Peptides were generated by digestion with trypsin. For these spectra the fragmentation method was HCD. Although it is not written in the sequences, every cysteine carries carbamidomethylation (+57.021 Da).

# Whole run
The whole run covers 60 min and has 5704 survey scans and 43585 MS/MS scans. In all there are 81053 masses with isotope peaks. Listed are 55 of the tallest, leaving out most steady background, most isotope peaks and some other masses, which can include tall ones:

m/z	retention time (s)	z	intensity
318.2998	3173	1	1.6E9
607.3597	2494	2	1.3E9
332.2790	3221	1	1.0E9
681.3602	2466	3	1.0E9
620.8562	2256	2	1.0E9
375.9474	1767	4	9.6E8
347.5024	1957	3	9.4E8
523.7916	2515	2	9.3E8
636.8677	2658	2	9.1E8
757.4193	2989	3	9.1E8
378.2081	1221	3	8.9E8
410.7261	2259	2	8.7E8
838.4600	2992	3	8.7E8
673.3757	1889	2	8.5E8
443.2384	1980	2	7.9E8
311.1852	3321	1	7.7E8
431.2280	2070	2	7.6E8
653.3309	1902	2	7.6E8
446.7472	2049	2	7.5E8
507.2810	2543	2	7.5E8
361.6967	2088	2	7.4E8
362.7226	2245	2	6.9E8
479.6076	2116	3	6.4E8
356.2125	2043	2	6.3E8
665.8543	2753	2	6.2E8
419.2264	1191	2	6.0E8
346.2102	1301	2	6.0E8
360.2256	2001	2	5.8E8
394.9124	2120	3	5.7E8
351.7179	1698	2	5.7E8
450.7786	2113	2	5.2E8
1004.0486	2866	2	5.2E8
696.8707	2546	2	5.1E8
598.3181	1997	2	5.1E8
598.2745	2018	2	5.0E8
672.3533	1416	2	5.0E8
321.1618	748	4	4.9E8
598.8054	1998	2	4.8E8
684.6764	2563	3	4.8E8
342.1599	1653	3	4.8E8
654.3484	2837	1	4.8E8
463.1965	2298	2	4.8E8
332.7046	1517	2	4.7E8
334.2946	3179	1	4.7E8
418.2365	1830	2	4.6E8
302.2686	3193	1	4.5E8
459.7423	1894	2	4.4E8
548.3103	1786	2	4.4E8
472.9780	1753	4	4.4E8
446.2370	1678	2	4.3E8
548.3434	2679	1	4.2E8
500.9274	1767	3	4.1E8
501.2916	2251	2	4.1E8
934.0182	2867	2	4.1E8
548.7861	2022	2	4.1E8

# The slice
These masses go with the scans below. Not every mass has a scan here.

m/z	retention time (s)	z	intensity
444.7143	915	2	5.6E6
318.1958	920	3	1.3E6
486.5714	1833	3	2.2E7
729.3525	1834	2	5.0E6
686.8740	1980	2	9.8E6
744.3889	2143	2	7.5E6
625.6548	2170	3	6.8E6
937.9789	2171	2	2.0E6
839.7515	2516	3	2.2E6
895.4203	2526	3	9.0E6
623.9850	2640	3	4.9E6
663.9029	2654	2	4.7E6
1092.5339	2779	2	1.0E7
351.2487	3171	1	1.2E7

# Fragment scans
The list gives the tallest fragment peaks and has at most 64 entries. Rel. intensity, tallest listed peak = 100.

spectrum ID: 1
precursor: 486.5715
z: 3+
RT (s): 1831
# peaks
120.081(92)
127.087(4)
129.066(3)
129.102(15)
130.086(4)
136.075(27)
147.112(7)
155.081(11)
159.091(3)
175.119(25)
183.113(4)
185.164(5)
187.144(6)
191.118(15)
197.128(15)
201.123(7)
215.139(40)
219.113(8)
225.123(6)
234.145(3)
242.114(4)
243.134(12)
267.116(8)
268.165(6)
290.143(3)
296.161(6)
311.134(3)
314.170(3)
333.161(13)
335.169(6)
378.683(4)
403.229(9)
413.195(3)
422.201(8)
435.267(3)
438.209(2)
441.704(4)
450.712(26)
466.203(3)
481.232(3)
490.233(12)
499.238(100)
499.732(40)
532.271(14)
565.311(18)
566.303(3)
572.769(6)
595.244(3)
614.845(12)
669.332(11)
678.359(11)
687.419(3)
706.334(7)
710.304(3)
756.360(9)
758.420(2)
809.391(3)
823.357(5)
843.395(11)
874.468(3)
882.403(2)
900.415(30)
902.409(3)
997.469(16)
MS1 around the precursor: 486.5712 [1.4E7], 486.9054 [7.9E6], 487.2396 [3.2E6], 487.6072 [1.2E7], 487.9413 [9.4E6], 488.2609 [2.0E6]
Shortlist:
1. ELAFPGSSHEIDR (firm, 99%)
Peak identities: y9(2+) = 499.238 | immonium F = 120.081 | a2 = 215.139 | y8 = 900.415 | y8(2+) = 450.712 | y1 = 175.119 | y9 = 997.469 | AF-CO internal = 191.118 | y4 = 532.271 | y9-H2O(2+) = 490.233 | b2 = 243.134 | y5 = 669.332 | PG internal = 155.081 | y7 = 843.395 | y6 = 756.360 | y3 = 403.229 | y7(2+) = 422.201 | AF internal = 219.113 | y5(2+) = 335.169 | b3-H2O = 296.161 | b2-H2O = 225.123 | y10(2+) = 572.769 | PGS internal = 242.114 | y6(2+) = 378.683 | PG-CO internal = 127.087 | y8-H2O(2+) = 441.704 | b3 = 314.170 | PGSSHE internal = 595.244 | y7-H2O(2+) = 413.195 | PGSSH internal = 466.203 | y2 = 290.143 | y8-H2O = 882.403

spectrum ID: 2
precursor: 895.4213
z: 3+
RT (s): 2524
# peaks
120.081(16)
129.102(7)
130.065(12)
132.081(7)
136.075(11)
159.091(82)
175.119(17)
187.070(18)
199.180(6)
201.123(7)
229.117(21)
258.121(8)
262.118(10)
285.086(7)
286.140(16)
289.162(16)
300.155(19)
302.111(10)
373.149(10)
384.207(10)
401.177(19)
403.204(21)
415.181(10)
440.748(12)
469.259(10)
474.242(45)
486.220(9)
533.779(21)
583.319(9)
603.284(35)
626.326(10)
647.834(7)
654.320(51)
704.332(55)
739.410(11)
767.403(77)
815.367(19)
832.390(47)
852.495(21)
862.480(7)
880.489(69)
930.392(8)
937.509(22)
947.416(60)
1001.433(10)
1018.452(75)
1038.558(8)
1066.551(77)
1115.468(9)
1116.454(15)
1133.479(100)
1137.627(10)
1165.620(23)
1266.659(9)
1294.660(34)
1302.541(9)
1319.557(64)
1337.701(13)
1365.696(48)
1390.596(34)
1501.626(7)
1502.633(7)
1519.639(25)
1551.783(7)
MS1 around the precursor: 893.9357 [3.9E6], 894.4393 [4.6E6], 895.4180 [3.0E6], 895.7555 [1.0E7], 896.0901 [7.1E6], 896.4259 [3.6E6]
Shortlist:
1. ERDPGVLIGEVEAWDADQTEANNR (firm, 98%)
Peak identities: y10 = 1133.479 | immonium W = 159.091 | b10 = 1066.551 | b7 = 767.403 | y9 = 1018.452 | b8 = 880.489 | y11 = 1319.557 | y8 = 947.416 | y6 = 704.332 | b6 = 654.320 | b13 = 1365.696 | y7 = 832.390 | y4 = 474.242 | y5 = 603.284 | b12 = 1294.660 | y12 = 1390.596 | y13 = 1519.639 | b11 = 1165.620 | b9 = 937.509 | b10(2+) = 533.779 | y3 = 403.204 | EV internal = 229.117 | a8 = 852.495 | IGE internal = 300.155 | y7-NH3 = 815.367 | b3 = 401.177 | GE internal = 187.070 | y1 = 175.119 | GEV internal = 286.140 | y2 = 289.162 | y10-NH3 = 1116.454 | a13 = 1337.701 | b8(2+) = 440.748 | a7 = 739.410 | b7(2+) = 384.207 | a11 = 1137.627 | a6 = 626.326 | AWD internal = 373.149 | WD internal = 302.111 | GEVE internal = 415.181 | b9(2+) = 469.259 | y9-NH3 = 1001.433 | y11-NH3 = 1302.541 | b11(2+) = 583.319 | a12 = 1266.659 | y10-H2O = 1115.468 | a10 = 1038.558 | y8-NH3 = 930.392 | AW internal = 258.121 | b14 = 1551.783 | EV-CO internal = 201.123 | b12(2+) = 647.834 | y13-H2O+i = 1502.633 | y13-H2O = 1501.626 | b8-H2O = 862.480

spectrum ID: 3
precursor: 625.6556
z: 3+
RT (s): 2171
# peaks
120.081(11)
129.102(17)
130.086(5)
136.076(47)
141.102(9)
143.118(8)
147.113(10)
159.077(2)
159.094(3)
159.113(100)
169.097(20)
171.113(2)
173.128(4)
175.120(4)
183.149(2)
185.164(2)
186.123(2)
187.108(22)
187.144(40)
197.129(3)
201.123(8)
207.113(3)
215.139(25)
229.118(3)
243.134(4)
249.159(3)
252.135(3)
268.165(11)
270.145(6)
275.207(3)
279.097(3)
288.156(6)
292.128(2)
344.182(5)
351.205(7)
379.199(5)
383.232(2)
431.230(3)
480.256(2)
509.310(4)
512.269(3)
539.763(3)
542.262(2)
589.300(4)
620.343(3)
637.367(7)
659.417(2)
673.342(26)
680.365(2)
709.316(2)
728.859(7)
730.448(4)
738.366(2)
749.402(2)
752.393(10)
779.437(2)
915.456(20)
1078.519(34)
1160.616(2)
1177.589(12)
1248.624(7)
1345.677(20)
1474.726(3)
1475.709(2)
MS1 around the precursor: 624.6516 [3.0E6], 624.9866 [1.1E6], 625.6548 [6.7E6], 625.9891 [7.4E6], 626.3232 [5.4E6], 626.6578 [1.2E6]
Shortlist:
1. SVTLEPAVYYDQSFKK (firm, 99%)
Peak identities: a2 = 159.113 | immonium Y = 136.076 | TL-CO internal = 187.144 | y8 = 1078.519 | y11(2+) = 673.342 | TL internal = 215.139 | b2 = 187.108 | y11 = 1345.677 | y7 = 915.456 | b2-H2O = 169.097 | y1-H2O = 129.102 | y9 = 1177.589 | immonium F = 120.081 | PAV internal = 268.165 | y6 = 752.393 | y1 = 147.113 | VT internal = 201.123 | AV-CO internal = 143.118 | y5 = 637.367 | y10 = 1248.624 | y12-H2O(2+) = 728.859 | b3 = 288.156 | b3-H2O = 270.145 | TLE internal = 344.182 | y1-NH3 = 130.086 | LE internal = 243.134 | VT-CO internal = 173.128 | y9(2+) = 589.300 | y4 = 509.310 | y2 = 275.207 | y12 = 1474.726 | YD internal = 279.097 | y8(2+) = 539.763 | b5-H2O = 512.269 | TL-H2O internal = 197.129 | PAVY internal = 431.230 | y5-NH3 = 620.343 | AV internal = 171.113 | PAVYYD internal = 709.316 | b4-H2O = 383.232 | b8-H2O = 779.437 | b7-H2O = 680.365

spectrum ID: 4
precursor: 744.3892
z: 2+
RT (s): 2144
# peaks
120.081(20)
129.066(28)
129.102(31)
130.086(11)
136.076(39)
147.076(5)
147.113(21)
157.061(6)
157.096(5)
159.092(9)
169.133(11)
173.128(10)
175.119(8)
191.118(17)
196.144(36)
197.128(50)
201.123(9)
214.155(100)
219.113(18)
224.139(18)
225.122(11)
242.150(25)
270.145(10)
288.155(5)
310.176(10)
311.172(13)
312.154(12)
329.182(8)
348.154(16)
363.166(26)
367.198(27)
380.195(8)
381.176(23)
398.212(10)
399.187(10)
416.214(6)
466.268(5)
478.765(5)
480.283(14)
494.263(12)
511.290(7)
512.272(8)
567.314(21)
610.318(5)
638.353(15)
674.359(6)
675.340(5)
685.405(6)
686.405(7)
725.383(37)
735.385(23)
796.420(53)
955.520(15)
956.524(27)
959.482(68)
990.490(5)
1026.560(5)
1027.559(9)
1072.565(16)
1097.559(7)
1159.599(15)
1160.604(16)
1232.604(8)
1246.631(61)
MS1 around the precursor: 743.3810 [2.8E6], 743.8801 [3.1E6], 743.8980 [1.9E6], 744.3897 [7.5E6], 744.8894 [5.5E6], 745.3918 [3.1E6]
Shortlist:
1. QISSLYASASLGYK (tentative, 50%)
2. QISSLYASASIGYK (tentative, 50%)
Peak identities (first sequence): a2 = 214.155 | y9 = 959.482 | y12 = 1246.631 | y8 = 796.420 | immonium Y = 136.076 | y7 = 725.383 | y1-H2O = 129.102 | y3 = 367.198 | b2 = 242.150 | prec-H2O(2+) = 735.385 | y5 = 567.314 | y1 = 147.113 | b2-H2O = 224.139 | y10 = 1072.565 | b12-H2O = 1160.604 | y6 = 638.353 | y11 = 1159.599 | y4 = 480.283 | b3-H2O = 311.172 | b3-NH3 = 312.154 | b2-NH3 = 225.122 | y1-NH3 = 130.086 | ISS-H2O internal = 270.145 | b4-NH3 = 399.187 | y2 = 310.176 | IS-CO internal = 173.128 | IS internal = 201.123 | b3 = 329.182 | b5-NH3 = 512.272 | b5-H2O = 511.290 | b4 = 416.214 | b6-NH3 = 675.340 | b10-H2O = 990.490 | ISS internal = 288.155

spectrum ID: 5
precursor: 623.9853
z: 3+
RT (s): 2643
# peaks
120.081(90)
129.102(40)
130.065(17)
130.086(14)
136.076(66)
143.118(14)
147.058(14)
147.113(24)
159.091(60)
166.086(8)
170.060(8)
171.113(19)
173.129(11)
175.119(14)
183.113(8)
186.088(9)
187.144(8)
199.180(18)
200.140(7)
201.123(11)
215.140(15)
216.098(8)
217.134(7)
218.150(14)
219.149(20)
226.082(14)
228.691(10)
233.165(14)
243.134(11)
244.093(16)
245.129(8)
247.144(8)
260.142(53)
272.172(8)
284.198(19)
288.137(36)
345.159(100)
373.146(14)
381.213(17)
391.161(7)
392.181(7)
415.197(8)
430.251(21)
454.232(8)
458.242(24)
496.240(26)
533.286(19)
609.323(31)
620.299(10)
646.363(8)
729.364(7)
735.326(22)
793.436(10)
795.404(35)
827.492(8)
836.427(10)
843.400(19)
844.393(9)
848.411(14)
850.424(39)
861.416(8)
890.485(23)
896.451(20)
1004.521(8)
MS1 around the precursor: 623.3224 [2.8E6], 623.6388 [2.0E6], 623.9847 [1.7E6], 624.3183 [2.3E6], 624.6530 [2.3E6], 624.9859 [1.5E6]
Shortlist: no confident match

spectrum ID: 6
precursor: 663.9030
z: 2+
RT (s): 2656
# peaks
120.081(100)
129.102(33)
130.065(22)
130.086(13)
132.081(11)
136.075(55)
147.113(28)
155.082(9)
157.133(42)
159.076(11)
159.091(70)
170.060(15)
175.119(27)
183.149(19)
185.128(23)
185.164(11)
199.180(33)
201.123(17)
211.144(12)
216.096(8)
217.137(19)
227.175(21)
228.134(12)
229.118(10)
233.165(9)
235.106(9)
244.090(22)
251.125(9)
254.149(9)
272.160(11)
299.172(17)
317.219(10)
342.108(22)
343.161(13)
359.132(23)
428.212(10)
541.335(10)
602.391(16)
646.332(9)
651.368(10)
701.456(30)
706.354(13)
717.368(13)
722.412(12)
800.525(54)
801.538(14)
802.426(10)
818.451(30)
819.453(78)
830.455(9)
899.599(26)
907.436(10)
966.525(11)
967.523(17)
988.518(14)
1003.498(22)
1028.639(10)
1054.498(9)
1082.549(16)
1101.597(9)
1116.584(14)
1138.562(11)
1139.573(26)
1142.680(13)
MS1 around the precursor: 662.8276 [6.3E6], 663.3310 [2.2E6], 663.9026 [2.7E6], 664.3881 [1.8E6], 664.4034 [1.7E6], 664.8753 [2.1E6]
Shortlist:
1. ALNEVVVTALGIK (firm, 99%)
Peak identities: y8 = 800.525 | a2 = 157.133 | y1-H2O = 129.102 | y7 = 701.456 | y1 = 147.113 | y9 = 899.599 | b2 = 185.128 | b3 = 299.172 | y6 = 602.391 | y1-NH3 = 130.086 | NEV internal = 343.161 | y11 = 1142.680 | VTA internal = 272.160 | b4 = 428.212 | y10 = 1028.639 | y3 = 317.219 | VTA-H2O internal = 254.149

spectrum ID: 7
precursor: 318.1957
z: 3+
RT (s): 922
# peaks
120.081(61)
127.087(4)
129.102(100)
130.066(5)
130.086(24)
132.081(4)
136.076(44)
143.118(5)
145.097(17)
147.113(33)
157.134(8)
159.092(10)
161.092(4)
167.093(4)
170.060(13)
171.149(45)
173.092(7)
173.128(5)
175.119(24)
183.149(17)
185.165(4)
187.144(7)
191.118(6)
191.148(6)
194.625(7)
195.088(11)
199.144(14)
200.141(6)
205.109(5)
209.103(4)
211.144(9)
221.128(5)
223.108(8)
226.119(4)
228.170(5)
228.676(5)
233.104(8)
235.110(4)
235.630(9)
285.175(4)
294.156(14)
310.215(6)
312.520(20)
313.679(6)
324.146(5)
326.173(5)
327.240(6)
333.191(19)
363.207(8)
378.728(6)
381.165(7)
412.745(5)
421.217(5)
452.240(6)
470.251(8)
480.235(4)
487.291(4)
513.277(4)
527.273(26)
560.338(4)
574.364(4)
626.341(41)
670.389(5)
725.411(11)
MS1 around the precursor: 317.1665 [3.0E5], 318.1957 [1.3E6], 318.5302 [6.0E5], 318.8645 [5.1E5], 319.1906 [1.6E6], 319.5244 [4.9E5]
Shortlist:
1. KVVVGHWK (firm, 99%)
Peak identities: y1-H2O = 129.102 | y5 = 626.341 | y1 = 147.113 | y4 = 527.273 | y1-NH3 = 130.086 | prec-NH3(3+) = 312.520 | y2 = 333.191 | VGH internal = 294.156 | y6 = 725.411 | immonium W = 159.092 | b2-NH3 = 211.144 | y3(2+) = 235.630 | y6(2+) = 363.207 | y3 = 470.251 | GHW internal = 381.165 | y3-H2O = 452.240 | b3-NH3 = 310.215 | b3 = 327.240 | y5(2+) = 313.679 | b2 = 228.170 | y7(2+) = 412.745 | VGHW internal = 480.235

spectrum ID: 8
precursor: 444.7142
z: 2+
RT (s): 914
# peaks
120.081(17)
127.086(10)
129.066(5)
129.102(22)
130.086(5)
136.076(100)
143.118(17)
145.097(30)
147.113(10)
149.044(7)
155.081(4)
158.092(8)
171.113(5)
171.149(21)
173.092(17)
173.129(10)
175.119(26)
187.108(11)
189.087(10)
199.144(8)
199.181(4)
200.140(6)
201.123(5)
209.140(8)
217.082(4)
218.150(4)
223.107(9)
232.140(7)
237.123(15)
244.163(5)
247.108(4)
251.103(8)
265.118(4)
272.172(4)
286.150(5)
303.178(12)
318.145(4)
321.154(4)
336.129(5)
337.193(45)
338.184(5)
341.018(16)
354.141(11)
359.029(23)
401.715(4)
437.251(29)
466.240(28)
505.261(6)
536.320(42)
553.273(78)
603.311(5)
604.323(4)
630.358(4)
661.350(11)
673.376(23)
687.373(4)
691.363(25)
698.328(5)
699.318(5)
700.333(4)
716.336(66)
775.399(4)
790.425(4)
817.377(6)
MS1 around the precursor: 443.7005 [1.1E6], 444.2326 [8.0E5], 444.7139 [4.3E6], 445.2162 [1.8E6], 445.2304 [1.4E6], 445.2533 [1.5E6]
Shortlist:
1. ATYSYAGR (firm, 99%)
Peak identities: immonium Y = 136.076 | y5 = 553.273 | y6 = 716.336 | a2 = 145.097 | y4 = 466.240 | y1 = 175.119 | b2 = 173.092 | TY-CO internal = 237.123 | y3 = 303.178 | YS-CO internal = 223.107 | y1-NH3 = 158.092 | YS internal = 251.103 | y2 = 232.140 | y7 = 817.377 | y3-NH3 = 286.150 | y6-H2O = 698.328 | AG internal = 129.066 | b2-H2O = 155.081 | TY-H2O internal = 247.108 | TY internal = 265.118 | b3-H2O = 318.145

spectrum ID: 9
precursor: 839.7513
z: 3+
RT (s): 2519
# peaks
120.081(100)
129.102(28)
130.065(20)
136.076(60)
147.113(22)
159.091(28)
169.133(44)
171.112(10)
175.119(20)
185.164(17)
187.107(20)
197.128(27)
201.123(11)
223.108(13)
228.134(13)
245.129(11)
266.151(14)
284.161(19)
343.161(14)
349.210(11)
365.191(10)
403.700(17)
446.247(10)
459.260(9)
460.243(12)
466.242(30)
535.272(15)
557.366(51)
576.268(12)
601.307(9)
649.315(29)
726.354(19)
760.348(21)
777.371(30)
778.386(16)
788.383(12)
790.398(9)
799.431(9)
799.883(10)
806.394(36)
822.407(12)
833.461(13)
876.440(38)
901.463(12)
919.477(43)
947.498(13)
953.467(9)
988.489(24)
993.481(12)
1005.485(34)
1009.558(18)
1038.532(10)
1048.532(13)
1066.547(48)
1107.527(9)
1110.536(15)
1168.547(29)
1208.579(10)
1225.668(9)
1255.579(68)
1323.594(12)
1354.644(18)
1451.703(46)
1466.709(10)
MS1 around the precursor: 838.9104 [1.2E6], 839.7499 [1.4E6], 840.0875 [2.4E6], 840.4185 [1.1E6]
Shortlist:
1. INHTPGWIFPVSYEVQNGETTK (firm, 99%)
Peak identities: immonium F = 120.081 | y11 = 1255.579 | immonium Y = 136.076 | b9 = 1066.547 | y13 = 1451.703 | PV-CO internal = 169.133 | b8 = 919.477 | y8 = 876.440 | b7 = 806.394 | y9 = 1005.485 | y7 = 777.371 | b4 = 466.242 | y10 = 1168.547 | y6 = 649.315 | y1-H2O = 129.102 | immonium W = 159.091 | PV internal = 197.128 | y1 = 147.113 | y7-NH3 = 760.348 | VS internal = 187.107 | y13(2+) = 726.354 | PVS internal = 284.161 | y12 = 1354.644 | b7(2+) = 403.700 | y5 = 535.272 | PVS-H2O internal = 266.151 | b2 = 228.134 | b9-H2O = 1048.532 | b7-H2O = 788.383 | y10-NH3(2+) = 576.268 | b8-H2O = 901.463 | b8(2+) = 460.243 | FP internal = 245.129 | y3 = 349.210 | b3 = 365.191 | y14(2+) = 799.883

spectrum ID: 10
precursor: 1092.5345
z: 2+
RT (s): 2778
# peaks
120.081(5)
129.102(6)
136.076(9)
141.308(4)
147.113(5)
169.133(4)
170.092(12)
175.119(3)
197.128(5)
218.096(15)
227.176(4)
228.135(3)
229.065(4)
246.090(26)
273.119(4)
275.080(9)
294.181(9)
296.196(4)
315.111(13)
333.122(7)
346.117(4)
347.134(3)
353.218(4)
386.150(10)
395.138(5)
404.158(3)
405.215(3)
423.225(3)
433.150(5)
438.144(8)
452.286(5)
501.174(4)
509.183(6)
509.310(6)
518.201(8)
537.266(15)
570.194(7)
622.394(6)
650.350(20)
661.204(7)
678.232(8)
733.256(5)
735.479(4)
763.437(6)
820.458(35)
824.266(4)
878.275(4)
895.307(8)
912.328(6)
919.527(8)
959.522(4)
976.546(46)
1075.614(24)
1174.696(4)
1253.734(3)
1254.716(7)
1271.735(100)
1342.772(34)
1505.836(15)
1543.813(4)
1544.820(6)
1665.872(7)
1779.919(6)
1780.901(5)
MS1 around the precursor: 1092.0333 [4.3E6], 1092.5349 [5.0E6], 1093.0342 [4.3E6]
Shortlist:
1. NMSANCYAPVVGVGILNEFK as its M+1 isotope (tentative, 50%)
2. NMSANCYAPVVGVGLLNEFK as its M+1 isotope (tentative, 50%)
Peak identities (first sequence): y12 = 1271.735 | y9 = 976.546 | y7 = 820.458 | y13 = 1342.772 | b2 = 246.090 | y10 = 1075.614 | y5 = 650.350 | a2 = 218.096 | y4 = 537.266 | y14 = 1505.836 | b3-H2O = 315.111 | b4-H2O = 386.150 | NC internal = 275.080 | y2 = 294.181 | immonium Y = 136.076 | b6 = 678.232 | b5 = 518.201 | NCY internal = 438.144 | b8-NH3 = 895.307 | y8 = 919.527 | b6-NH3 = 661.204 | y15 = 1665.872 | y12-NH3 = 1254.716 | b3 = 333.122 | y1-H2O = 129.102 | PVVGVG internal = 509.310 | ANCY internal = 509.183 | b8 = 912.328 | y6 = 763.437 | y16 = 1779.919 | immonium F = 120.081 | PV internal = 197.128 | PVVGV internal = 452.286 | y1 = 147.113 | CYA internal = 395.138 | SANC internal = 433.150 | b5-NH3 = 501.174 | b2-NH3 = 229.065 | y9-NH3 = 959.522 | PV-CO internal = 169.133 | ANC internal = 346.117 | PVV internal = 296.196 | SAN internal = 273.119 | b7-NH3 = 824.266 | PVVG internal = 353.218 | IL internal = 227.176 | y12-H2O = 1253.734 | y3 = 423.225 | y3-H2O = 405.215 | LN internal = 228.135 | b4 = 404.158

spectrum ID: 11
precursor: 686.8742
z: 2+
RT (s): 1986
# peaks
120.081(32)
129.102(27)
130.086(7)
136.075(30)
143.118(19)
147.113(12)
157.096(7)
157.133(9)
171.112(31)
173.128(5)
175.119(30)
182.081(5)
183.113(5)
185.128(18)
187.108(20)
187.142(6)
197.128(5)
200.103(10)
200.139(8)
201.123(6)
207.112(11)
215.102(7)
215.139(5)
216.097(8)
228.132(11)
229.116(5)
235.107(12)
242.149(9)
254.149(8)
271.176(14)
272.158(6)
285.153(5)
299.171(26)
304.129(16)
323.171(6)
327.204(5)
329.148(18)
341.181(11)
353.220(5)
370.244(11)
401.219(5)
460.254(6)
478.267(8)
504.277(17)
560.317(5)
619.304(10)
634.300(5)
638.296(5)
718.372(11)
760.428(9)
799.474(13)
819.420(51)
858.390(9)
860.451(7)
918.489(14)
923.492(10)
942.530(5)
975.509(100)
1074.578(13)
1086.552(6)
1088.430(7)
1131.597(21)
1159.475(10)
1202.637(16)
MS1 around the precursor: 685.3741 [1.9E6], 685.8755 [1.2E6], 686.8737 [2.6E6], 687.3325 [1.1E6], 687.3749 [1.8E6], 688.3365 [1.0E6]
Shortlist:
1. VAAGVGVTVDTLDR (firm, 99%)
Peak identities: y9 = 975.509 | y7 = 819.420 | b2 = 171.112 | y1 = 175.119 | GV-CO internal = 129.102 | b4 = 299.171 | y11 = 1131.597 | VD-CO internal = 187.108 | a2 = 143.118 | y4 = 504.277 | y12 = 1202.637 | y8 = 918.489 | a4 = 271.176 | y10 = 1074.578 | AGV internal = 228.132 | y6 = 718.372 | AAG internal = 200.103 | y5 = 619.304 | b3 = 242.149 | VD internal = 215.102 | GV internal = 157.096 | VT internal = 201.123 | TL internal = 215.139 | AGVG internal = 285.153 | VT-CO internal = 173.128 | TL-H2O internal = 197.128 | VT-H2O internal = 183.113 | LD internal = 229.116

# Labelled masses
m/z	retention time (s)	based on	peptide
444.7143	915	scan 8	ATYSYAGR
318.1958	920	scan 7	KVVVGHWK
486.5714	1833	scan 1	ELAFPGSSHEIDR
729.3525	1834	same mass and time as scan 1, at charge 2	ELAFPGSSHEIDR
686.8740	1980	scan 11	VAAGVGVTVDTLDR
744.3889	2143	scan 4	QISSLYASASLGYK (I or L uncertain)
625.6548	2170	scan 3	SVTLEPAVYYDQSFKK
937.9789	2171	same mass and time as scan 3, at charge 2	SVTLEPAVYYDQSFKK
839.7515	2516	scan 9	INHTPGWIFPVSYEVQNGETTK
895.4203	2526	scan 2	ERDPGVLIGEVEAWDADQTEANNR
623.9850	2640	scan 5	no label
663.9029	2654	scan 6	ALNEVVVTALGIK
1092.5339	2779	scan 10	NMSANCYAPVVGVGILNEFK as its M+1 isotope (I or L uncertain)
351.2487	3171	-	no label